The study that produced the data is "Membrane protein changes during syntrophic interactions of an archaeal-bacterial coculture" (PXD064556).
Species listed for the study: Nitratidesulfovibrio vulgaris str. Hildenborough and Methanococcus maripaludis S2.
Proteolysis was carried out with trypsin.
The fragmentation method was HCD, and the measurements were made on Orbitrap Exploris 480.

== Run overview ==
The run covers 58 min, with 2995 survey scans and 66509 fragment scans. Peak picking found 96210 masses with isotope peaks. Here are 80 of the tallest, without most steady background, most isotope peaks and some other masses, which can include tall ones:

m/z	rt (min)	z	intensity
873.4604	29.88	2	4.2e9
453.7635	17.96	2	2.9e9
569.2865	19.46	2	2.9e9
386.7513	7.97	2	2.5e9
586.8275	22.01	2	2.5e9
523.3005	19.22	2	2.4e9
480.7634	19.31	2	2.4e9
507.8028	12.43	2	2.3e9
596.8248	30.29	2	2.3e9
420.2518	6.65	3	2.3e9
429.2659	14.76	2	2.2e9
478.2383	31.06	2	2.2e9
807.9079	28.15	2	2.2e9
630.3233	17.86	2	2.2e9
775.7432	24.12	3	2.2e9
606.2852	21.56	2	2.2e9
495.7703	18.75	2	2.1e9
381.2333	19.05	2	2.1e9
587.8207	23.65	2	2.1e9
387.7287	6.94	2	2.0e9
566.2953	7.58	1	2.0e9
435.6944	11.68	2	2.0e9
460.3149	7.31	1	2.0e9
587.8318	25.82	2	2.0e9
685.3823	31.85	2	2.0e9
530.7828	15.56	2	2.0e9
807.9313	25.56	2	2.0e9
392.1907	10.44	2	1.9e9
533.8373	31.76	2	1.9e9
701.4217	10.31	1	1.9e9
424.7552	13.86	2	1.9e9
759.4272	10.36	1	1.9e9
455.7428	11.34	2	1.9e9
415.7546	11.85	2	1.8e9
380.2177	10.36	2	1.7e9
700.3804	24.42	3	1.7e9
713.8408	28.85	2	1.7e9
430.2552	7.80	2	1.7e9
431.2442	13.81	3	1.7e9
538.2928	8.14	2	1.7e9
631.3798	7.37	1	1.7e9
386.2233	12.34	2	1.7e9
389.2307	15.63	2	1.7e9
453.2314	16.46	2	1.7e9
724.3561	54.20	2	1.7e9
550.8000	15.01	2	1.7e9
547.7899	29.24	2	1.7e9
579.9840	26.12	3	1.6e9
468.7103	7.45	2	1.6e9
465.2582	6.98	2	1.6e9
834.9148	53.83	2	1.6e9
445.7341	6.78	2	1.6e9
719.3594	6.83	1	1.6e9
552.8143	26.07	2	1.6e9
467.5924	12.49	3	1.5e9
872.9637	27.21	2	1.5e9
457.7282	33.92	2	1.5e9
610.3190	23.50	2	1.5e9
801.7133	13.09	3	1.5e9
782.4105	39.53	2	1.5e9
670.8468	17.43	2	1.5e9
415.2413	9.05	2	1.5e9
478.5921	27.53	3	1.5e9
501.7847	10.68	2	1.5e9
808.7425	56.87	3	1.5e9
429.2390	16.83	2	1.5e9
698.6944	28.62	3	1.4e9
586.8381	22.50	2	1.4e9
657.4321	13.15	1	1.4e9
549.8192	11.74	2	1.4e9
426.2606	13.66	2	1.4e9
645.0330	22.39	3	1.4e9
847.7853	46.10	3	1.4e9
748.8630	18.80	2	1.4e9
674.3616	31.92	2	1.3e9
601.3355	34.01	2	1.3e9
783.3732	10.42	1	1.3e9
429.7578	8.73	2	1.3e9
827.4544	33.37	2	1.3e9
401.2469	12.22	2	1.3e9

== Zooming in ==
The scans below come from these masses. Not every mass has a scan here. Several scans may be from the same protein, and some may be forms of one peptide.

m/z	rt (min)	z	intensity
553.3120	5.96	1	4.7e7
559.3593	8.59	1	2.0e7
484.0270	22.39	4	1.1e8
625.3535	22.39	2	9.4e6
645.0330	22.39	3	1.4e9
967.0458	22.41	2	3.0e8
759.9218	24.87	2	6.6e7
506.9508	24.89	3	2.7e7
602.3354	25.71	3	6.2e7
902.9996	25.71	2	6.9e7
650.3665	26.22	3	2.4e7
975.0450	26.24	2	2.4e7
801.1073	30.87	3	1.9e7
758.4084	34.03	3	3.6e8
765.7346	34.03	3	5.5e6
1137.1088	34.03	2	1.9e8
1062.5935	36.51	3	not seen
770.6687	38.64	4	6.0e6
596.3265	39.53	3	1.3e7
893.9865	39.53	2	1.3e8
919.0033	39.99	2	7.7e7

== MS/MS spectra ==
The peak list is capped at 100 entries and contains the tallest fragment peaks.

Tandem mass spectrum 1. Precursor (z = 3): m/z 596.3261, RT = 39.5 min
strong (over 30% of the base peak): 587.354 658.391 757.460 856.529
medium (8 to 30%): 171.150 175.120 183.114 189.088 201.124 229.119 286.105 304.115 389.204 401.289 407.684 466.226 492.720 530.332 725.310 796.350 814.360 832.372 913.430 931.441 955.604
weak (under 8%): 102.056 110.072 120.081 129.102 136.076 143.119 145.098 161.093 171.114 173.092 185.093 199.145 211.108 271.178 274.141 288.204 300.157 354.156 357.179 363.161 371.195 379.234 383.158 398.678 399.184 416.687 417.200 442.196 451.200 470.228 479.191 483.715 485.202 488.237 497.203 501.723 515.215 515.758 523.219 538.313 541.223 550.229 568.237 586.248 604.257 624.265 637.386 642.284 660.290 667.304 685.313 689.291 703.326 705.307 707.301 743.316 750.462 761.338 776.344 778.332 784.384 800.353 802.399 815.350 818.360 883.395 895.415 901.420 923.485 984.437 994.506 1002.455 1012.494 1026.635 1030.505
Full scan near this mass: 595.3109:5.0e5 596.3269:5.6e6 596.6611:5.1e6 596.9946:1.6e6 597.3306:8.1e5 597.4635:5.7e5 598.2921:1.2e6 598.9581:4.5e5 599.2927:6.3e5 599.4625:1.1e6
Annotated peaks:
- 175.120: y_1 +R
- 288.204: y_2 +L
- 401.289: y_3 +L
- 530.332: y_4 +E
- 587.354: y_5 +G
- 658.391: y_6 +A
- 757.460: y_7 +V
- 379.234: y_7^2+
- 856.529: y_8 +V
- 955.604: y_9 +V
- 1026.635: y_10 +A
- 229.119: b_2 +EV
- 660.290: b_7
- 761.338: b_8 +T
- 832.372: b_9 +A
- 931.441: b_10 +V
- 1030.505: b_11 +V
- 271.178: y_2-17
- 211.108: b_2-18
- 383.158: b_4-18
- 541.223: b_6-18
- 814.360: b_9-18
- 913.430: b_10-18
- 1012.494: b_11-18
- 102.056: a_1
- 201.124: a_2
- 143.119: int(AV-28)
- 145.098: int(TA-28)
- 171.114: int(AV)
- 171.150: int(VV-28)
- 173.092: int(TA)
- 199.145: int(VV)
- 274.141: int(TTA)
- 300.157: int(GEL)
- 357.179: int(VAGE)
- 371.195: int(AGEL)
Best match: EVGDGTTTAVVVAGELLR, confident
Source protein: Thermosome subunit (groL, A0A2L1CBG1, Methanococcus maripaludis)

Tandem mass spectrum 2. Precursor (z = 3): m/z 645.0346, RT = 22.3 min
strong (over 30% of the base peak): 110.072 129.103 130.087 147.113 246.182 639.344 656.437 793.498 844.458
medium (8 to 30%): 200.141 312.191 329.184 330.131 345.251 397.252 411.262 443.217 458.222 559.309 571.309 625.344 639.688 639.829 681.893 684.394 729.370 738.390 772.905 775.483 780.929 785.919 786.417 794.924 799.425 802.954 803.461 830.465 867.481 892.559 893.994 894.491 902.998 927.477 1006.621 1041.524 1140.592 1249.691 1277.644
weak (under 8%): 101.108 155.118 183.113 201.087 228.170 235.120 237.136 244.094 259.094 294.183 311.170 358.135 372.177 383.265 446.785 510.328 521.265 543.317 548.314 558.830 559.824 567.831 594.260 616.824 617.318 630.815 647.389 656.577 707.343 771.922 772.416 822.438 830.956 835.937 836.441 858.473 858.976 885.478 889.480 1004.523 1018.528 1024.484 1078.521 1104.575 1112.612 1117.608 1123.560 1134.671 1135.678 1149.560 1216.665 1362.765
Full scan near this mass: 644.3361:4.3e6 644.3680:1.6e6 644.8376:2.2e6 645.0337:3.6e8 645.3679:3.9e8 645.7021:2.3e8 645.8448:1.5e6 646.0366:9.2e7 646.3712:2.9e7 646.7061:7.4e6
Annotated peaks:
- 147.113: y_1 +K
- 246.182: y_2 +V
- 345.251: y_3 +V
- 656.437: y_6 +PTI
- 793.498: y_7 +H
- 397.252: y_7^2+
- 892.559: y_8 +V
- 446.785: y_8^2+
- 1006.621: y_9 +N
- 1134.671: y_10 +Q
- 567.831: y_10^2+
- 1249.691: y_11 +D
- 625.344: y_11^2+
- 1362.765: y_12 +L
- 681.893: y_12^2+
- 802.954: y_14^2+ +EL
- 867.481: y_15^2+ +E
- 902.998: y_16^2+ +A
- 200.141: b_2 +KA
- 329.184: b_3 +E
- 458.222: b_4 +E
- 571.309: b_5 +L
- 684.394: b_6 +L
- 799.425: b_7 +D
- 927.477: b_8 +Q
- 1041.524: b_9 +N
- 521.265: b_9^2+
- 1140.592: b_10 +V
- 1277.644: b_11 +H
- 738.390: b_13^2+ +PT
- 794.924: b_14^2+ +I
- 844.458: b_15^2+ +V
- 893.994: b_16^2+ +V
- 129.103: y_1-18
- 130.087: y_1-17
- 228.170: y_2-18
- 775.483: y_7-18
- 558.830: y_10-18^2+
- 858.473: y_15-18^2+
- 858.976: y_15-17^2+
- 894.491: y_16-17^2+
- 183.113: b_2-17
- 311.170: b_3-18
- 1024.484: b_9-17
- 1123.560: b_10-17
- 630.815: b_11-17^2+
- 729.370: b_13-18^2+
- 785.919: b_14-18^2+
- 786.417: b_14-17^2+
- 835.937: b_15-17^2+
- 885.478: b_16-17^2+
- 101.108: a_1
- 543.317: a_5
- 201.087: int(AE)
- 235.120: int(HP)
- 237.136: int(VH)
- 244.094: int(DQ)
- 259.094: int(EE)
- 294.183: int(PTI-18)
- 312.191: int(PTI)
- 330.131: int(AEE)
- 358.135: int(DQN)
- 372.177: int(EEL)
- 411.262: int(PTIV)
- 443.217: int(AEEL)
- 510.328: int(PTIVV)
- 110.072: immonium H
- 803.461: y_14^2+ 13C
- 836.441: b_15-17^2+ 13C
- 1135.678: y_10 13C
Best match: KAEELLDQNVHPTIVVK, confident
Source protein: Thermosome subunit (groL, A0A2L1CBG1, Methanococcus maripaludis)

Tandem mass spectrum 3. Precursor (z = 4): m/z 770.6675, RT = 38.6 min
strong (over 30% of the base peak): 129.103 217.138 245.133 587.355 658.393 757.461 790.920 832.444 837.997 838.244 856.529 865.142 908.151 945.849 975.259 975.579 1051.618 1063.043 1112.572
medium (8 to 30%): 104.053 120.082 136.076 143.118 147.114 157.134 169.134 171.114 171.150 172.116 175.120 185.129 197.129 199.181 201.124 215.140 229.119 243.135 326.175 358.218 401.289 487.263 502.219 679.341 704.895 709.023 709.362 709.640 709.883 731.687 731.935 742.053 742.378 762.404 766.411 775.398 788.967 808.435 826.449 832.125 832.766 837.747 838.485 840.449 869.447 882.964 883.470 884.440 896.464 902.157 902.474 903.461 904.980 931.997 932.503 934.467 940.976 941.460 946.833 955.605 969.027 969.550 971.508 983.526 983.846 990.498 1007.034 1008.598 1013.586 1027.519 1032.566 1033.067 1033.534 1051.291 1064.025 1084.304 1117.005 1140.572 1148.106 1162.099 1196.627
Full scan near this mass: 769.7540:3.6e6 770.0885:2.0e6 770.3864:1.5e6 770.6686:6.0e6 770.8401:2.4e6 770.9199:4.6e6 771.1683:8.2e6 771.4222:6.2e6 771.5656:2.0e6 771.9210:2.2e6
Relative to scan 1, the neutral mass is about 1292.68 Da heavier. Recurring here: scan 1's y_1, y_3, y_5, y_6, y_7, y_8 and y_9.
Annotated peaks:
- 175.120: y_1 +R
- 401.289: y_3 +LL
- 587.355: y_5 +GE
- 658.393: y_6 +A
- 757.461: y_7 +V
- 856.529: y_8 +V
- 955.605: y_9 +V
- 762.404: y_15^2+
- 790.920: y_16^2+ +G
- 840.449: y_17^2+ +V
- 904.980: y_18^2+ +E
- 969.027: y_19^2+ +K
- 1033.534: y_20^2+ +E
- 1148.106: y_22^2+ +TQ
- 808.435: y_23^3+ +K
- 832.125: y_24^3+ +A
- 865.142: y_25^3+ +V
- 908.151: y_26^3+ +E
- 945.849: y_27^3+ +I
- 709.640: y_27^4+
- 983.526: y_28^3+ +L
- 245.133: b_2 +ML
- 358.218: b_3 +I
- 487.263: b_4 +E
- 1027.519: b_19^2+
- 1063.043: b_20^2+ +A
- 709.023: b_20^3+
- 1112.572: b_21^2+ +V
- 742.053: b_21^3+
- 1162.099: b_22^2+ +V
- 896.464: y_18-17^2+
- 217.138: a_2
- 766.411: p-17^4+
- 143.118: int(VA-28)
- 171.114: int(VA)
- 201.124: int(EV-28)
- 215.140: int(IE-28)
- 229.119: int(EV)
- 243.135: int(IE)
- 104.053: immonium M
- 709.362: b_20^3+ 13C
Best match: MLIEVAKTQEKEVGDGTTTAVVVAGELLR plus a sodium ion in place of a proton (+21.982 Da), site not determined, fairly confident
Source protein: Thermosome subunit (groL, A0A2L1CBG1, Methanococcus maripaludis)

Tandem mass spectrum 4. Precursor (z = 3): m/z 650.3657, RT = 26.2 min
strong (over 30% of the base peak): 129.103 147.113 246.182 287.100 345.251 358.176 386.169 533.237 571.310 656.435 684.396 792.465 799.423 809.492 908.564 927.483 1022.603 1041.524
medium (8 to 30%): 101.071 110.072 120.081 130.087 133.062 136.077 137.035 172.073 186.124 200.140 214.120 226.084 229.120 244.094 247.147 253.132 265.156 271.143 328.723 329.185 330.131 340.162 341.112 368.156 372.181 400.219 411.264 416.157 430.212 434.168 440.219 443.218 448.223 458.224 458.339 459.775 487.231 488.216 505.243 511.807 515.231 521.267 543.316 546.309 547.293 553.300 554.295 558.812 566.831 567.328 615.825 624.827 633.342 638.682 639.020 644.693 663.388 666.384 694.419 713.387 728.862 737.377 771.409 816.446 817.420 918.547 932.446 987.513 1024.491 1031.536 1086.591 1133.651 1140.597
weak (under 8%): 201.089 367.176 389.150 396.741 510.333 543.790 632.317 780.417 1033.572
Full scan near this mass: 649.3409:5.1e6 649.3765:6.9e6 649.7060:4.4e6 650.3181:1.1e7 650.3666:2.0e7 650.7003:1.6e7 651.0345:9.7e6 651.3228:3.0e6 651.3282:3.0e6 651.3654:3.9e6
Relative to scan 2, the neutral mass is about 15.99 Da heavier. Shared peaks include that scan's b_8, b_9, b_9^2+, b_10, y_1, y_2, y_3 and y_6. Shifted by that mass, divided by the ion's charge: that scan's y_7 to 809.492, y_8 to 908.564, y_9 to 1022.603, y_11^2+ to 633.342.
Annotated peaks:
- 147.113: y_1 +K
- 246.182: y_2 +V
- 345.251: y_3 +V
- 458.339: y_4 +I
- 656.435: y_6 +PT
- 328.723: y_6^2+
- 809.492: y_7 +H[+15.9949]
- 908.564: y_8 +V
- 1022.603: y_9 +N
- 511.807: y_9^2+
- 633.342: y_11^2+ +DQ
- 200.140: b_2 +KA
- 329.185: b_3 +E
- 458.224: b_4 +E
- 571.310: b_5 +L
- 684.396: b_6 +L
- 799.423: b_7 +D
- 400.219: b_7^2+
- 927.483: b_8 +Q
- 1041.524: b_9 +N
- 521.267: b_9^2+
- 1140.597: b_10 +V
- 129.103: y_1-18
- 130.087: y_1-17
- 792.465: y_7-17
- 396.741: y_7-17^2+
- 566.831: y_10-18^2+
- 567.328: y_10-17^2+
- 440.219: b_4-18
- 553.300: b_5-18
- 666.384: b_6-18
- 1024.491: b_9-17
- 737.377: b_13-18^2+
- 543.316: a_5
- 644.693: p-17^3+
- 186.124: int(NV-28)
- 201.089: int(AE)
- 214.120: int(NV)
- 229.120: int(LD)
- 244.094: int(DQ)
- 253.132: int(VH[+15.9949])
- 330.131: int(AEE)
- 367.176: int(NVH[+15.9949])
- 372.181: int(EEL)
- 411.264: int(PTIV)
- 443.218: int(AEEL)
- 510.333: int(PTIVV)
- 101.071: immonium Q
- 110.072: immonium H
Best match: KAEELLDQNVH[+15.9949]PTIVVK, fairly confident
Source protein: Thermosome subunit (groL, A0A2L1CBG1, Methanococcus maripaludis)

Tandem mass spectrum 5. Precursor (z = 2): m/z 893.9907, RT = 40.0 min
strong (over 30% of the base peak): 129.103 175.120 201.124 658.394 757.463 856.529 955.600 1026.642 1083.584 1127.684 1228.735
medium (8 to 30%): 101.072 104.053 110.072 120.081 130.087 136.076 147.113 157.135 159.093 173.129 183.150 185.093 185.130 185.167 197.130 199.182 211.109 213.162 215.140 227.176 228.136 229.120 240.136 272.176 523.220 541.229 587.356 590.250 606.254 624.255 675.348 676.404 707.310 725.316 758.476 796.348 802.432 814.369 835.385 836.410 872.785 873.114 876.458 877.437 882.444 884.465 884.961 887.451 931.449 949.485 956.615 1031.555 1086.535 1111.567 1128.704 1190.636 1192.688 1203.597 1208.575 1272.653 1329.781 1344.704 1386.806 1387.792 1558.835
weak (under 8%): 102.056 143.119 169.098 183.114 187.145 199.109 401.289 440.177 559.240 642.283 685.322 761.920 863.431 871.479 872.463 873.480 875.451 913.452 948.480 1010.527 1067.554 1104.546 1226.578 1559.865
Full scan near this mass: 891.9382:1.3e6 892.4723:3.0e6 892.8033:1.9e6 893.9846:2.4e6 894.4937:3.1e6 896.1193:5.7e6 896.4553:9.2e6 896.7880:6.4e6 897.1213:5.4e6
The same neutral mass as scan 1, at another charge. Shared peaks include that scan's y_1, y_3, y_5, y_6, y_7, y_8, y_9 and y_10.
Annotated peaks:
- 175.120: y_1 +R
- 401.289: y_3 +LL
- 587.356: y_5 +GE
- 658.394: y_6 +A
- 757.463: y_7 +V
- 856.529: y_8 +V
- 955.600: y_9 +V
- 1026.642: y_10 +A
- 1127.684: y_11 +T
- 1228.735: y_12 +T
- 1329.781: y_13 +T
- 1386.806: y_14 +G
- 229.120: b_2 +EV
- 559.240: b_6
- 931.449: b_10
- 211.109: b_2-18
- 440.177: b_5-18
- 541.229: b_6-18
- 642.283: b_7-18
- 814.369: b_9-18
- 1111.567: b_12-18
- 102.056: a_1
- 201.124: a_2
- 199.182: int(LL-28)
- 227.176: int(LL)
- 228.136: int(VAG)
Best match: EVGDGTTTAVVVAGELLR, confident
Source protein: Thermosome subunit (groL, A0A2L1CBG1, Methanococcus maripaludis)

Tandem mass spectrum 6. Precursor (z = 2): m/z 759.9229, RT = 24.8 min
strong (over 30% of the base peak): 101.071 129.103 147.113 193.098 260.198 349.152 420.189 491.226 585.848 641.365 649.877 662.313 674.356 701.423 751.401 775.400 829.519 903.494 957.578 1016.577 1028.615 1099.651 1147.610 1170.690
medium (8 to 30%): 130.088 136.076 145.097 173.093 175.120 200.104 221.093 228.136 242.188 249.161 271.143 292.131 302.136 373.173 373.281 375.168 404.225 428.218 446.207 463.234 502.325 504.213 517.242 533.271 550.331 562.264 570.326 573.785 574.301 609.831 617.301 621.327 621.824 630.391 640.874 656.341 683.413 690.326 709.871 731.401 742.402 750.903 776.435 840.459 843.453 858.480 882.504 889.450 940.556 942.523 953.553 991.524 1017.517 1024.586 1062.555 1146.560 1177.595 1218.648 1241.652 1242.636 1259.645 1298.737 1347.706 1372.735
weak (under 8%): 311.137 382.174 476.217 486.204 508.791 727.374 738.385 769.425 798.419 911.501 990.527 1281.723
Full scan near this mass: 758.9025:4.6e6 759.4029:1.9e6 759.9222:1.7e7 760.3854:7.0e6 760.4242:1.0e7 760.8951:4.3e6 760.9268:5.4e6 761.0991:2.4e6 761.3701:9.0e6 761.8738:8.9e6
Annotated peaks:
- 147.113: y_1 +K
- 260.198: y_2 +L
- 373.281: y_3 +L
- 502.325: y_4 +E
- 630.391: y_5 +Q
- 701.423: y_6 +A
- 829.519: y_7 +K
- 957.578: y_8 +Q
- 1028.615: y_9 +A
- 1099.651: y_10 +A
- 550.331: y_10^2+
- 1170.690: y_11 +A
- 585.848: y_11^2+
- 649.877: y_12^2+ +Q
- 221.093: b_2 +GY
- 349.152: b_3 +Q
- 420.189: b_4 +A
- 491.226: b_5 +A
- 562.264: b_6 +A
- 690.326: b_7 +Q
- 889.450: b_9 +KA
- 1017.517: b_10 +Q
- 1146.560: b_11 +E
- 573.785: b_11^2+
- 1259.645: b_12 +L
- 1372.735: b_13 +L
- 129.103: y_1-18
- 130.088: y_1-17
- 242.188: y_2-18
- 683.413: y_6-18
- 940.556: y_8-17
- 1281.723: y_12-17
- 640.874: y_12-18^2+
- 641.365: y_12-17^2+
- 193.098: a_2
- 463.234: a_5
- 751.401: p-17^2+
- 200.104: int(QA)
- 271.143: int(QAA)
- 292.131: int(YQ)
- 101.071: immonium Q
- 136.076: immonium Y
Best match: GYQAAAQKAQELLK, confident
Source protein: Thermosome subunit (groL, A0A2L1CBG1, Methanococcus maripaludis)
Apparently also in the isolation window: TAEAMLKIEEATGR, charge 2, m/z 760.40; its peaks: b_2 173.093, y_1 175.120, b_3 302.136, b_4 373.173, y_4 404.225, b_5 504.213, y_5 533.271, b_6 617.301, y_6 662.313, y_7 775.400, b_8 858.480, y_8 903.494, y_9 1016.577, y_12 1347.706

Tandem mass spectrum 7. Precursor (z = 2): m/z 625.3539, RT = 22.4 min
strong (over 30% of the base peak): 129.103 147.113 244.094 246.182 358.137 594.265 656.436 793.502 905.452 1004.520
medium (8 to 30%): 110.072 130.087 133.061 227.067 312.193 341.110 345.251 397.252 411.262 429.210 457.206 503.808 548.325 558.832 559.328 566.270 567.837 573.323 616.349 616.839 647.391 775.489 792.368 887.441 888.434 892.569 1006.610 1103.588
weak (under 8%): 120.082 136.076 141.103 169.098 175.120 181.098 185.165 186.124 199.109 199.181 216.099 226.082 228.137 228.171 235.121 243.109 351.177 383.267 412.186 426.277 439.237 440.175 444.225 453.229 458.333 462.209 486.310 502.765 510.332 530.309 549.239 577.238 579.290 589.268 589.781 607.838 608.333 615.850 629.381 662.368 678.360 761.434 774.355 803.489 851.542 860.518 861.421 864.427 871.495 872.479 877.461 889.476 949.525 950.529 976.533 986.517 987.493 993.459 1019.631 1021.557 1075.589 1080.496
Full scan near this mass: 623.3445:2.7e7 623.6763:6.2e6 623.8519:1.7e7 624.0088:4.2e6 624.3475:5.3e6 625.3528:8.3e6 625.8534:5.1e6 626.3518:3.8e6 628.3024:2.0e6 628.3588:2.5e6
Against scan 2, the neutral mass is about 683.39 Da lighter. The two peak together, so the shorter may have broken off the longer in the ion source. Shared peaks include scan 2's y_2, y_3, y_6, y_7, y_7^2+, y_8, y_9 and y_10^2+. Moved by the same mass, divided by the ion's charge: scan 2's b_8 to 244.094 (b_2 here), b_9 to 358.137 (b_3 here), b_10 to 457.206 (b_4 here), b_11 to 594.265 (b_5 here), b_14^2+ to 453.229 (b_8^2+ here).
Annotated peaks:
- 147.113: y_1 +K
- 246.182: y_2 +V
- 345.251: y_3 +V
- 458.333: y_4 +I
- 656.436: y_6 +PT
- 793.502: y_7 +H
- 397.252: y_7^2+
- 892.569: y_8 +V
- 1006.610: y_9 +N
- 503.808: y_9^2+
- 567.837: y_10^2+ +Q
- 244.094: b_2 +DQ
- 358.137: b_3 +N
- 457.206: b_4 +V
- 594.265: b_5 +H
- 792.368: b_7 +PT
- 905.452: b_8 +I
- 453.229: b_8^2+
- 1004.520: b_9 +V
- 502.765: b_9^2+
- 1103.588: b_10 +V
- 129.103: y_1-18
- 130.087: y_1-17
- 228.171: y_2-18
- 775.489: y_7-18
- 558.832: y_10-18^2+
- 559.328: y_10-17^2+
- 226.082: b_2-18
- 227.067: b_2-17
- 341.110: b_3-17
- 440.175: b_4-17
- 577.238: b_5-17
- 774.355: b_7-18
- 887.441: b_8-18
- 444.225: b_8-18^2+
- 986.517: b_9-18
- 987.493: b_9-17
- 216.099: a_2
- 429.210: a_4
- 566.270: a_5
- 877.461: a_8
- 1075.589: a_10
- 616.349: p-18^2+
- 616.839: p-17^2+
- 181.098: int(PT-18)
- 199.109: int(PT)
- 235.121: int(HP)
- 243.109: int(QN)
- 312.193: int(PTI)
- 351.177: int(NVH)
- 411.262: int(PTIV)
- 510.332: int(PTIVV)
- 110.072: immonium H
Best match: DQNVHPTIVVK, confident
Source protein: Thermosome subunit (groL, A0A2L1CBG1, Methanococcus maripaludis)

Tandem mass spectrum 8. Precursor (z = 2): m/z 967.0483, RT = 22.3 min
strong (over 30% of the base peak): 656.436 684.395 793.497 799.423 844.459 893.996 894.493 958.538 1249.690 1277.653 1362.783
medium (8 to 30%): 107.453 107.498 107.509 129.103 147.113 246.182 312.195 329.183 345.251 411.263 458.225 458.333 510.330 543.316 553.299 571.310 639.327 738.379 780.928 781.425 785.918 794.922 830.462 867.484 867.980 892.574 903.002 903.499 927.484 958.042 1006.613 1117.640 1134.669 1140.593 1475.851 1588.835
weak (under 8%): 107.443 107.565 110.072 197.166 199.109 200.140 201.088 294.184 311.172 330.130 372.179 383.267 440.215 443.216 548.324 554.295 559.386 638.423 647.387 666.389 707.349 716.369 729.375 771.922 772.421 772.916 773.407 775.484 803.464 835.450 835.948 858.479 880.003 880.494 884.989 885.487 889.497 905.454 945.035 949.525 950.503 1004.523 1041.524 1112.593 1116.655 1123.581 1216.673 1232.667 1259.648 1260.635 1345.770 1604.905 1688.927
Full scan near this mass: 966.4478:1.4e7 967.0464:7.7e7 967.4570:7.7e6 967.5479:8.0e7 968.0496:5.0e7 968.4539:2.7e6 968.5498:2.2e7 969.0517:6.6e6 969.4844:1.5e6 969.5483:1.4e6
The same neutral mass as scan 2, at another charge and at about the same time. Recurring here: that scan's y_7, y_8, y_9, y_10, y_11, y_12, y_15^2+ and y_16^2+.
Annotated peaks:
- 147.113: y_1 +K
- 246.182: y_2 +V
- 345.251: y_3 +V
- 458.333: y_4 +I
- 559.386: y_5 +T
- 656.436: y_6 +P
- 793.497: y_7 +H
- 892.574: y_8 +V
- 1006.613: y_9 +N
- 1134.669: y_10 +Q
- 1249.690: y_11 +D
- 1362.783: y_12 +L
- 1475.851: y_13 +L
- 1604.905: y_14 +E
- 867.484: y_15^2+ +E
- 903.002: y_16^2+ +A
- 200.140: b_2 +KA
- 329.183: b_3 +E
- 458.225: b_4 +E
- 571.310: b_5 +L
- 684.395: b_6 +L
- 799.423: b_7 +D
- 927.484: b_8 +Q
- 1041.524: b_9 +N
- 1140.593: b_10 +V
- 1277.653: b_11 +H
- 639.327: b_11^2+
- 738.379: b_13^2+ +PT
- 1588.835: b_14 +I
- 794.922: b_14^2+
- 844.459: b_15^2+ +V
- 893.996: b_16^2+ +V
- 129.103: y_1-18
- 638.423: y_6-18
- 775.484: y_7-18
- 1116.655: y_10-18
- 1117.640: y_10-17
- 1232.667: y_11-17
- 858.479: y_15-18^2+
- 894.493: y_16-17^2+
- 311.172: b_3-18
- 440.215: b_4-18
- 553.299: b_5-18
- 666.389: b_6-18
- 1123.581: b_10-17
- 1259.648: b_11-18
- 1260.635: b_11-17
- 729.375: b_13-18^2+
- 785.918: b_14-18^2+
- 835.450: b_15-18^2+
- 835.948: b_15-17^2+
- 884.989: b_16-18^2+
- 885.487: b_16-17^2+
- 543.316: a_5
- 1112.593: a_10
- 958.042: p-18^2+
- 958.538: p-17^2+
- 199.109: int(PT)
- 201.088: int(AE)
- 294.184: int(PTI-18)
- 312.195: int(PTI)
- 330.130: int(AEE)
- 372.179: int(EEL)
- 411.263: int(PTIV)
- 443.216: int(AEEL)
- 510.330: int(PTIVV)
- 110.072: immonium H
- 867.980: y_15^2+ 13C
- 903.499: y_16^2+ 13C
Best match: KAEELLDQNVHPTIVVK, confident
Source protein: Thermosome subunit (groL, A0A2L1CBG1, Methanococcus maripaludis)

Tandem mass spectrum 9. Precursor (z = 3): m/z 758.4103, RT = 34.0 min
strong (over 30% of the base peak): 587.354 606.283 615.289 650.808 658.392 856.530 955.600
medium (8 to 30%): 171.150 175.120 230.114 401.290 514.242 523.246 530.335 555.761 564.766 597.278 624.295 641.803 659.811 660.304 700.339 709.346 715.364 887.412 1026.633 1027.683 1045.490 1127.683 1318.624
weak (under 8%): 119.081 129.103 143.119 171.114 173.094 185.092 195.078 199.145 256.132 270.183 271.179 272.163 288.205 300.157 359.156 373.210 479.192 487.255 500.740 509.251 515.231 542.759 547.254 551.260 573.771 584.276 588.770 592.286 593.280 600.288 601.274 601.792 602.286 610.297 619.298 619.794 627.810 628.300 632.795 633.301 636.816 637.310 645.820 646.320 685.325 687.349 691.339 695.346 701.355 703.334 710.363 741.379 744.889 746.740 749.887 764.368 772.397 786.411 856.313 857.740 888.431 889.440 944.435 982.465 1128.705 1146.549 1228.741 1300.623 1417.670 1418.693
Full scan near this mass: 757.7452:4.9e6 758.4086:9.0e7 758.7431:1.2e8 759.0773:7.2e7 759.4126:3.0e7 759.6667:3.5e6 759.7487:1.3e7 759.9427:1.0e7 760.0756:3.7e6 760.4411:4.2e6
Compared with scan 5, the neutral mass is about 486.24 Da heavier. Recurring here: scan 5's y_3, y_5, y_6, y_8, y_9, y_10, y_11 and y_12. Moved by the same mass: that scan's b_2 to 715.364 (b_6 here), b_6 to 1045.490 (b_10 here), b_10 to 1417.670 (b_14 here).
Annotated peaks:
- 175.120: y_1 +R
- 288.205: y_2 +L
- 401.290: y_3 +L
- 530.335: y_4 +E
- 587.354: y_5 +G
- 658.392: y_6 +A
- 856.530: y_8 +VV
- 955.600: y_9 +V
- 1026.633: y_10 +A
- 1127.683: y_11 +T
- 1228.741: y_12 +T
- 230.114: b_2 +TQ
- 359.156: b_3 +E
- 487.255: b_4 +K
- 715.364: b_6 +EV
- 772.397: b_7 +G
- 887.412: b_8 +D
- 944.435: b_9 +G
- 1045.490: b_10 +T
- 523.246: b_10^2+
- 1146.549: b_11 +T
- 573.771: b_11^2+
- 624.295: b_12^2+ +T
- 1318.624: b_13 +A
- 659.811: b_13^2+
- 1417.670: b_14 +V
- 709.346: b_14^2+
- 271.179: y_2-17
- 514.242: b_10-18^2+
- 564.766: b_11-18^2+
- 615.289: b_12-18^2+
- 1300.623: b_13-18
- 650.808: b_13-18^2+
- 700.339: b_14-18^2+
- 749.887: b_15-18^2+
- 143.119: int(AV-28)
- 171.114: int(AV)
- 171.150: int(VV-28)
- 173.094: int(TA)
- 199.145: int(VV)
- 270.183: int(AVV)
- 272.163: int(TAV)
- 300.157: int(GEL)
- 373.210: int(TTAV)
Best match: TQEKEVGDGTTTAVVVAGELLR, confident
Source protein: Thermosome subunit (groL, A0A2L1CBG1, Methanococcus maripaludis)

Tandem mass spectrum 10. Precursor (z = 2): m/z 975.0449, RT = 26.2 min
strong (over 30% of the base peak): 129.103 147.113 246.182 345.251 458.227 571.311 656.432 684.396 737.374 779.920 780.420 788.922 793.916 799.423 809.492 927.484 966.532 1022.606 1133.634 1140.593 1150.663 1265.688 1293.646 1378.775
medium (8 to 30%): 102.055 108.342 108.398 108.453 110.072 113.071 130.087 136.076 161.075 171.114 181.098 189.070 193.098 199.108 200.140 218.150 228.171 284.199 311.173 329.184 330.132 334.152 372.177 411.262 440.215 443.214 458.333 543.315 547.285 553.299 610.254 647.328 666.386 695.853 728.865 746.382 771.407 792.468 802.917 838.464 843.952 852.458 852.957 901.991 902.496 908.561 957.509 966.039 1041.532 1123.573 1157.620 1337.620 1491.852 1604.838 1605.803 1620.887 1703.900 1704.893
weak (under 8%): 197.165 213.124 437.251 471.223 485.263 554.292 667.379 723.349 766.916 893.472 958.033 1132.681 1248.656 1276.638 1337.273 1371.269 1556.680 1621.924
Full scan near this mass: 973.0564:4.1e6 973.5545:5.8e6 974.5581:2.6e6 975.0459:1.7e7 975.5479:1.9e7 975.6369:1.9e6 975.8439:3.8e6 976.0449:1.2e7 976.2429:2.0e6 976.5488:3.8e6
The same neutral mass as scan 4, in a different charge state and at about the same time. Recurring here: scan 4's y_1, y_2, y_3, y_4, y_6, y_7, y_8 and y_9.
Annotated peaks:
- 147.113: y_1 +K
- 246.182: y_2 +V
- 345.251: y_3 +V
- 458.333: y_4 +I
- 656.432: y_6 +PT
- 809.492: y_7 +H[+15.9949]
- 908.561: y_8 +V
- 1022.606: y_9 +N
- 1150.663: y_10 +Q
- 1265.688: y_11 +D
- 1378.775: y_12 +L
- 1491.852: y_13 +L
- 1620.887: y_14 +E
- 200.140: b_2 +KA
- 329.184: b_3 +E
- 458.227: b_4 +E
- 571.311: b_5 +L
- 684.396: b_6 +L
- 799.423: b_7 +D
- 927.484: b_8 +Q
- 1041.532: b_9 +N
- 1140.593: b_10 +V
- 1293.646: b_11 +H[+15.9949]
- 647.328: b_11^2+
- 695.853: b_12^2+ +P
- 746.382: b_13^2+ +T
- 1604.838: b_14 +I
- 802.917: b_14^2+
- 1703.900: b_15 +V
- 852.458: b_15^2+
- 901.991: b_16^2+ +V
- 129.103: y_1-18
- 130.087: y_1-17
- 228.171: y_2-18
- 792.468: y_7-17
- 1133.634: y_10-17
- 1248.656: y_11-17
- 311.173: b_3-18
- 440.215: b_4-18
- 553.299: b_5-18
- 666.386: b_6-18
- 1123.573: b_10-17
- 1276.638: b_11-17
- 737.374: b_13-18^2+
- 793.916: b_14-18^2+
- 843.952: b_15-17^2+
- 893.472: b_16-17^2+
- 543.315: a_5
- 966.039: p-18^2+
- 966.532: p-17^2+
- 171.114: int(PT-28)
- 181.098: int(PT-18)
- 199.108: int(PT)
- 330.132: int(AEE)
- 372.177: int(EEL)
- 411.262: int(PTIV)
- 443.214: int(AEEL)
- 471.223: int(LDQN)
- 485.263: int(EELL)
- 102.055: immonium E
- 110.072: immonium H
- 852.957: b_15^2+ 13C
- 902.496: b_16^2+ 13C
- 1704.893: b_15 13C
Best match: KAEELLDQNVH[+15.9949]PTIVVK, fairly confident
Source protein: Thermosome subunit (groL, A0A2L1CBG1, Methanococcus maripaludis)

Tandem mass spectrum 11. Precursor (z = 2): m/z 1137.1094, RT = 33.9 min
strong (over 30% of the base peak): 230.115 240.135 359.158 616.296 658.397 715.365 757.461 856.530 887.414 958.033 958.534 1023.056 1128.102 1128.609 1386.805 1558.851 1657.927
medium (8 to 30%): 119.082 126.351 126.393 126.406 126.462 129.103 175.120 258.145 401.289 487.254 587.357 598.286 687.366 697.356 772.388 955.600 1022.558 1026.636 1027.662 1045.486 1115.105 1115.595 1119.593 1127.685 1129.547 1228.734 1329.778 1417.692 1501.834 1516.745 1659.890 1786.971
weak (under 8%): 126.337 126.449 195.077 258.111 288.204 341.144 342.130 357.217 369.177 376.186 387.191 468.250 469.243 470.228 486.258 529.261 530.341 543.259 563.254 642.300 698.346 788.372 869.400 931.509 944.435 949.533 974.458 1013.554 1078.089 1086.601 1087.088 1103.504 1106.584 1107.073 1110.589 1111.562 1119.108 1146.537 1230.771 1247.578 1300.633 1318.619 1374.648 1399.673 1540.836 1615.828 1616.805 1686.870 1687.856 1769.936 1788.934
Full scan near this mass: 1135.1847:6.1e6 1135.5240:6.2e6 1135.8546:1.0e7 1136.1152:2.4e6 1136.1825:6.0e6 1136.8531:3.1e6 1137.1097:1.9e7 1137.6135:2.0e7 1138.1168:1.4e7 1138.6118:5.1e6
The same neutral mass as scan 9, in a different charge state and at about the same time. Shared peaks include scan 9's y_3, y_5, y_6, y_8, y_9, y_10, y_11 and y_12.
Annotated peaks:
- 175.120: y_1 +R
- 288.204: y_2 +L
- 401.289: y_3 +L
- 587.357: y_5 +GE
- 658.397: y_6 +A
- 757.461: y_7 +V
- 856.530: y_8 +V
- 955.600: y_9 +V
- 1026.636: y_10 +A
- 1127.685: y_11 +T
- 1228.734: y_12 +T
- 1329.778: y_13 +T
- 1386.805: y_14 +G
- 1501.834: y_15 +D
- 1558.851: y_16 +G
- 1657.927: y_17 +V
- 1786.971: y_18 +E
- 958.033: y_19^2+ +K
- 1022.558: y_20^2+ +E
- 230.115: b_2 +TQ
- 359.158: b_3 +E
- 487.254: b_4 +K
- 616.296: b_5 +E
- 715.365: b_6 +V
- 772.388: b_7 +G
- 887.414: b_8 +D
- 944.435: b_9 +G
- 1045.486: b_10 +T
- 1146.537: b_11 +T
- 1247.578: b_12 +T
- 1318.619: b_13 +A
- 1417.692: b_14 +V
- 1516.745: b_15 +V
- 1615.828: b_16 +V
- 1686.870: b_17 +A
- 1540.836: y_16-18
- 1769.936: y_18-17
- 1013.554: y_20-18^2+
- 341.144: b_3-18
- 342.130: b_3-17
- 469.243: b_4-18
- 470.228: b_4-17
- 598.286: b_5-18
- 697.356: b_6-18
- 698.346: b_6-17
- 869.400: b_8-18
- 1399.673: b_14-18
- 1128.102: p-18^2+
- 240.135: int(EK-18)
- 258.111: int(QE)
- 258.145: int(EK)
- 357.217: int(KEV)
- 369.177: int(EKE-18)
- 387.191: int(EKE)
- 486.258: int(EKEV)
- 958.534: y_19^2+ 13C
- 1023.056: y_20^2+ 13C
- 1128.609: p-18^2+ 13C
Best match: TQEKEVGDGTTTAVVVAGELLR, confident
Source protein: Thermosome subunit (groL, A0A2L1CBG1, Methanococcus maripaludis)

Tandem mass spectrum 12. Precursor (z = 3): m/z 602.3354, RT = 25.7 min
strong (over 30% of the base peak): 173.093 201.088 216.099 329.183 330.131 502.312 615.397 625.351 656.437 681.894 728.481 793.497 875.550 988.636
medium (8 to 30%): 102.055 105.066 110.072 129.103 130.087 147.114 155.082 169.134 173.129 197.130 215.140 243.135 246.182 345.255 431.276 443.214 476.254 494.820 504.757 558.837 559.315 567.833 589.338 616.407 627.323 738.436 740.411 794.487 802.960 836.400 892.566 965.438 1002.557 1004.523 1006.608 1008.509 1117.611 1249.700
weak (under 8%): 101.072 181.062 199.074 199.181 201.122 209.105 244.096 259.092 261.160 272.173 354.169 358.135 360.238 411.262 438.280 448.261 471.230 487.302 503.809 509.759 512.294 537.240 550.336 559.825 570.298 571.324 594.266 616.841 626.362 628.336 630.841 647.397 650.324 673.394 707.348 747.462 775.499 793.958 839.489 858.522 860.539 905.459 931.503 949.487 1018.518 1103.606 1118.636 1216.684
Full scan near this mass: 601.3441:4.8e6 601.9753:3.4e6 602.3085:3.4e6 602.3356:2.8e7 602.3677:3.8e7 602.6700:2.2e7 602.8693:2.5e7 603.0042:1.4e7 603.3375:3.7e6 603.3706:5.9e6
Compared with scan 2, this peptide measures about 128.10 Da lighter. The peaks in common include scan 2's y_7, y_8, y_9, y_10^2+, y_11, y_11^2+, y_12^2+ and y_14^2+. Shifted by that mass: that scan's b_3 to 201.088 (b_2 here), b_4 to 330.131 (b_3 here), b_5 to 443.214 (b_4 here).
Annotated peaks:
- 147.114: y_1 +K
- 246.182: y_2 +V
- 345.255: y_3 +V
- 173.129: y_3^2+
- 656.437: y_6 +PTI
- 793.497: y_7 +H
- 892.566: y_8 +V
- 1006.608: y_9 +N
- 503.809: y_9^2+
- 567.833: y_10^2+ +Q
- 1249.700: y_11 +D
- 625.351: y_11^2+
- 681.894: y_12^2+ +L
- 738.436: y_13^2+ +L
- 802.960: y_14^2+ +E
- 201.088: b_2 +AE
- 330.131: b_3 +E
- 443.214: b_4 +L
- 129.103: y_1-18
- 130.087: y_1-17
- 558.837: y_10-18^2+
- 616.841: y_11-17^2+
- 793.958: y_14-18^2+
- 173.093: a_2
- 197.130: int(TI-18)
- 215.140: int(TI)
- 243.135: int(EL)
- 244.096: int(DQ)
- 259.092: int(EE)
- 358.135: int(DQN)
- 411.262: int(PTIV)
- 101.072: immonium Q
- 102.055: immonium E
- 110.072: immonium H
Best match: AEELLDQNVHPTIVVK, confident
Source protein: Thermosome subunit (groL, A0A2L1CBG1, Methanococcus maripaludis)
Apparently also in the isolation window: SQIFLLAAGRK, charge 2, m/z 602.37; its peaks: b_2 216.099, b_3 329.183, y_3 360.238, y_4 431.276, b_4 476.254, y_5 502.312, b_5 589.338, y_6 615.397, y_7 728.481, y_8 875.550, y_9 988.636

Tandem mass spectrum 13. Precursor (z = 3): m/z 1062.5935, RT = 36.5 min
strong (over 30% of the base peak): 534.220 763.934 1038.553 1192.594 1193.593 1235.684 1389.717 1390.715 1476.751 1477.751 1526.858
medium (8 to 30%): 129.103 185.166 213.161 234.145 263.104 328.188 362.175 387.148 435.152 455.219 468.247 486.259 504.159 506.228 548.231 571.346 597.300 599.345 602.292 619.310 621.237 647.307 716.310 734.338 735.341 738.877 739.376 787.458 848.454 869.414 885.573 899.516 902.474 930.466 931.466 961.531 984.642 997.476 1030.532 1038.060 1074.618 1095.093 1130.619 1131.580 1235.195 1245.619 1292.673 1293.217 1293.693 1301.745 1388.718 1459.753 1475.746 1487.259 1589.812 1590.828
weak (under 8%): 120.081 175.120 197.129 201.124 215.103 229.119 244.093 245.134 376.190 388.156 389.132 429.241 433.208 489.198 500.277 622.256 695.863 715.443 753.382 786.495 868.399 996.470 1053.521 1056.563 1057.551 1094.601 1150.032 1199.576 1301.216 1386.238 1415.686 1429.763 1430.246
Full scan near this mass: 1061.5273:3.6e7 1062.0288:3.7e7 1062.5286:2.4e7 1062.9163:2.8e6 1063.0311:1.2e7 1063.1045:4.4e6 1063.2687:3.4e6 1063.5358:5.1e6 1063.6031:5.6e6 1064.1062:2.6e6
Annotated peaks:
- 715.443: y_6
- 786.495: y_7 +A
- 245.134: b_2 +ML
- 129.103: y_1-18
- 1056.563: p-18^3+
Best match: MLIEVAKTQEKEVGDGTTTAVVVAGELLRK, tentative
Source protein: Thermosome subunit (groL, A0A2L1CBG1, Methanococcus maripaludis), if the peptide is right
Apparently also in the isolation window: GDVDFISPVPVQDYDQLSK, charge 2, m/z 1061.53; its peaks: y_2 234.145, b_4 387.148, b_5 534.220, b_6 647.307, b_7 734.338, y_6 753.382, y_7 868.399, y_8 996.470, y_13 1475.746

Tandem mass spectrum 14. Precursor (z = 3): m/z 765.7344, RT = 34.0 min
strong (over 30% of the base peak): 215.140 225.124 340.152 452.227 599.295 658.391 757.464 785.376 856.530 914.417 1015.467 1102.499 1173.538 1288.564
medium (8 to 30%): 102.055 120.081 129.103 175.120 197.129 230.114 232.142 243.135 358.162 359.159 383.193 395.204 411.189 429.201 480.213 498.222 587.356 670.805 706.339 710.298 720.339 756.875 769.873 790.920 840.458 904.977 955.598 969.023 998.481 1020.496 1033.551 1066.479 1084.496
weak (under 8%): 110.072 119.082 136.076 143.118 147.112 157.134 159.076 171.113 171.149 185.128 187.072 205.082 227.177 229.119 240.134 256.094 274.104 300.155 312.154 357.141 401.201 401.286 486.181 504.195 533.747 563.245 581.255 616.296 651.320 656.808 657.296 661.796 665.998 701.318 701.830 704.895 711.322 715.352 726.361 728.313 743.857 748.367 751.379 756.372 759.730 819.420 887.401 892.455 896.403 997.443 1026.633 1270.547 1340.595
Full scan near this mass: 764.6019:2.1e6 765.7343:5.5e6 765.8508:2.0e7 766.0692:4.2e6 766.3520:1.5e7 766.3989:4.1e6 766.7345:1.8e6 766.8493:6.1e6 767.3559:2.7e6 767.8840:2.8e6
Annotated peaks: no ion series assigned
Best match: not identified

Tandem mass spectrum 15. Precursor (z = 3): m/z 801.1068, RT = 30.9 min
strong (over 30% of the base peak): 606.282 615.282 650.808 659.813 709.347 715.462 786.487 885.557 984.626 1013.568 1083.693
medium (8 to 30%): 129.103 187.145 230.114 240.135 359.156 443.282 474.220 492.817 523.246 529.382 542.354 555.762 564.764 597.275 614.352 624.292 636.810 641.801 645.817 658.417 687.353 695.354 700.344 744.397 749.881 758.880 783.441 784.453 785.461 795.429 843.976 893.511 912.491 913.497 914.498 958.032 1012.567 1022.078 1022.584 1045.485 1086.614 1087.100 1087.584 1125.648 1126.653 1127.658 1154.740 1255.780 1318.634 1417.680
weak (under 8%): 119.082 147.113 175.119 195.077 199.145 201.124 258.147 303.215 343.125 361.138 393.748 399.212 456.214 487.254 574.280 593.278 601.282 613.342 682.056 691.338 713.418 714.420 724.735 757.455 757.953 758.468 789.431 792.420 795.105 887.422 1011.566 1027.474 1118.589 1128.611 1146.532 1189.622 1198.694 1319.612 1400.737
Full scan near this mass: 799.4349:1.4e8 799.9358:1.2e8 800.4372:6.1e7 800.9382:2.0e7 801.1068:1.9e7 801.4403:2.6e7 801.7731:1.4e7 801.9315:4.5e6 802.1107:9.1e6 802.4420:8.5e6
Compared with scan 9, the neutral mass is about 128.09 Da heavier. Shared peaks include scan 9's b_8, b_10, b_10^2+, b_11, b_12^2+, b_13^2+, b_14 and b_14^2+. Moved by the same mass: that scan's y_1 to 303.215 (y_2 here), y_3 to 529.382 (y_4 here), y_6 to 786.487 (y_7 here), y_8 to 984.626 (y_9 here), y_9 to 1083.693 (y_10 here).
Annotated peaks:
- 147.113: y_1 +K
- 303.215: y_2 +R
- 529.382: y_4 +LL
- 786.487: y_7 +AGE
- 393.748: y_7^2+
- 885.557: y_8 +V
- 443.282: y_8^2+
- 984.626: y_9 +V
- 492.817: y_9^2+
- 1083.693: y_10 +V
- 542.354: y_10^2+
- 1154.740: y_11 +A
- 1255.780: y_12 +T
- 757.953: y_15^2+ +GTT
- 843.976: y_17^2+ +GD
- 893.511: y_18^2+ +V
- 958.032: y_19^2+ +E
- 1022.078: y_20^2+ +K
- 724.735: y_21^3+ +E
- 230.114: b_2 +TQ
- 359.156: b_3 +E
- 487.254: b_4 +K
- 887.422: b_8
- 1045.485: b_10 +GT
- 523.246: b_10^2+
- 1146.532: b_11 +T
- 624.292: b_12^2+ +T
- 659.813: b_13^2+ +A
- 1417.680: b_14 +V
- 709.347: b_14^2+
- 758.880: b_15^2+ +V
- 129.103: y_1-18
- 1013.568: y_20-17^2+
- 1027.474: b_10-18
- 564.764: b_11-18^2+
- 615.282: b_12-18^2+
- 650.808: b_13-18^2+
- 700.344: b_14-18^2+
- 749.881: b_15-18^2+
- 795.105: p-18^3+
- 795.429: p-17^3+
- 199.145: int(VV)
- 240.135: int(EK-18)
- 258.147: int(EK)
- 1022.584: y_20^2+ 13C
Best match: TQEKEVGDGTTTAVVVAGELLRK, confident
Source protein: Thermosome subunit (groL, A0A2L1CBG1, Methanococcus maripaludis)

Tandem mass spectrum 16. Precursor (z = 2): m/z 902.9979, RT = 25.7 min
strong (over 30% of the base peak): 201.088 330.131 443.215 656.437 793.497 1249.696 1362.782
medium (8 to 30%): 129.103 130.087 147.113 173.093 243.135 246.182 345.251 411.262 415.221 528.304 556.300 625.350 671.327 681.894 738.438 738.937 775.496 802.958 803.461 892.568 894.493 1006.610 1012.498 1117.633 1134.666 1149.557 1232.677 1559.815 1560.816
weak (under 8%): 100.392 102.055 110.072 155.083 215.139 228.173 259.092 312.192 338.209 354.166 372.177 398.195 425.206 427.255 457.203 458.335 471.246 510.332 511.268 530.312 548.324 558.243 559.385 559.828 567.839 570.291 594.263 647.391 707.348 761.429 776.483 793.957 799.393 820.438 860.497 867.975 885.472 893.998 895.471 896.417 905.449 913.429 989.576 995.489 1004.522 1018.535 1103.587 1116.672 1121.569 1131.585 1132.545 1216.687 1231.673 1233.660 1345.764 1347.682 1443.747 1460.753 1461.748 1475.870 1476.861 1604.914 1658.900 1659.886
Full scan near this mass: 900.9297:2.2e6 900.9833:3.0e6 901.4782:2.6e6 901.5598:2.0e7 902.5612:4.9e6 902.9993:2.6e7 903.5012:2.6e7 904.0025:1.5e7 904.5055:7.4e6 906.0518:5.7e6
The same neutral mass as scan 12, at another charge and at about the same time. Shared peaks include scan 12's y_8, y_9, y_10^2+, y_11, y_11^2+, y_12^2+, y_13^2+ and y_14^2+.
Annotated peaks:
- 147.113: y_1 +K
- 246.182: y_2 +V
- 345.251: y_3 +V
- 458.335: y_4 +I
- 559.385: y_5 +T
- 656.437: y_6 +P
- 793.497: y_7 +H
- 892.568: y_8 +V
- 1006.610: y_9 +N
- 1134.666: y_10 +Q
- 567.839: y_10^2+
- 1249.696: y_11 +D
- 625.350: y_11^2+
- 1362.782: y_12 +L
- 681.894: y_12^2+
- 1475.870: y_13 +L
- 738.438: y_13^2+
- 1604.914: y_14 +E
- 802.958: y_14^2+
- 201.088: b_2 +AE
- 330.131: b_3 +E
- 443.215: b_4 +L
- 556.300: b_5 +L
- 671.327: b_6 +D
- 799.393: b_7 +Q
- 913.429: b_8 +N
- 1012.498: b_9 +V
- 1149.557: b_10 +H
- 1460.753: b_13 +PTI
- 1559.815: b_14 +V
- 129.103: y_1-18
- 130.087: y_1-17
- 228.173: y_2-18
- 989.576: y_9-17
- 1117.633: y_10-17
- 1232.677: y_11-17
- 1345.764: y_12-17
- 793.957: y_14-18^2+
- 425.206: b_4-18
- 173.093: a_2
- 415.221: a_4
- 528.304: a_5
- 1121.569: a_10
- 893.998: p-18^2+
- 894.493: p-17^2+
- 215.139: int(TI)
- 243.135: int(EL)
- 259.092: int(EE)
- 312.192: int(PTI)
- 354.166: int(EEL-18)
- 372.177: int(EEL)
- 411.262: int(PTIV)
- 457.203: int(DQNV)
- 471.246: int(ELLD)
- 510.332: int(PTIVV)
- 102.055: immonium E
- 110.072: immonium H
- 738.937: y_13^2+ 13C
- 803.461: y_14^2+ 13C
- 1461.748: b_13 13C
- 1476.861: y_13 13C
- 1560.816: b_14 13C
Best match: AEELLDQNVHPTIVVK, confident
Source protein: Thermosome subunit (groL, A0A2L1CBG1, Methanococcus maripaludis)

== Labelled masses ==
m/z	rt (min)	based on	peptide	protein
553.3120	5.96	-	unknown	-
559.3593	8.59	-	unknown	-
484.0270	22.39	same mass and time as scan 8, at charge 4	KAEELLDQNVHPTIVVK	groL
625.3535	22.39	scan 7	DQNVHPTIVVK	groL
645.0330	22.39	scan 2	KAEELLDQNVHPTIVVK	groL
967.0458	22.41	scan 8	KAEELLDQNVHPTIVVK	groL
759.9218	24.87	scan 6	GYQAAAQKAQELLK	groL
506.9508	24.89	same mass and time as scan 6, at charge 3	GYQAAAQKAQELLK	groL
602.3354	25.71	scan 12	AEELLDQNVHPTIVVK	groL
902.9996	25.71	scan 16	AEELLDQNVHPTIVVK	groL
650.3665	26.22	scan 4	KAEELLDQNVH[+15.9949]PTIVVK	groL
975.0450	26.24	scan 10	KAEELLDQNVH[+15.9949]PTIVVK	groL
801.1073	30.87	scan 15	TQEKEVGDGTTTAVVVAGELLRK	groL
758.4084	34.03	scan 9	TQEKEVGDGTTTAVVVAGELLR	groL
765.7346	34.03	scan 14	unknown	-
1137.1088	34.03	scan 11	TQEKEVGDGTTTAVVVAGELLR	groL
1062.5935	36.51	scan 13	MLIEVAKTQEKEVGDGTTTAVVVAGELLRK (uncertain)	groL, if the peptide is right
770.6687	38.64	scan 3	MLIEVAKTQEKEVGDGTTTAVVVAGELLR with a sodium ion in place of a proton (+21.982 Da) (unlocalised)	groL
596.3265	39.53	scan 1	EVGDGTTTAVVVAGELLR	groL
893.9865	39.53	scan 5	EVGDGTTTAVVVAGELLR	groL
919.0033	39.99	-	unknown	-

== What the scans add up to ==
- Scans 1, 2, 3, 4, 5, 6, 7, 8, 9, 10, 11, 12, 15 and 16: 8 peptides of Thermosome subunit (groL, A0A2L1CBG1, Methanococcus maripaludis). These scans cover residues 77-136 of its 543 residues. Scan 13 may belong here too.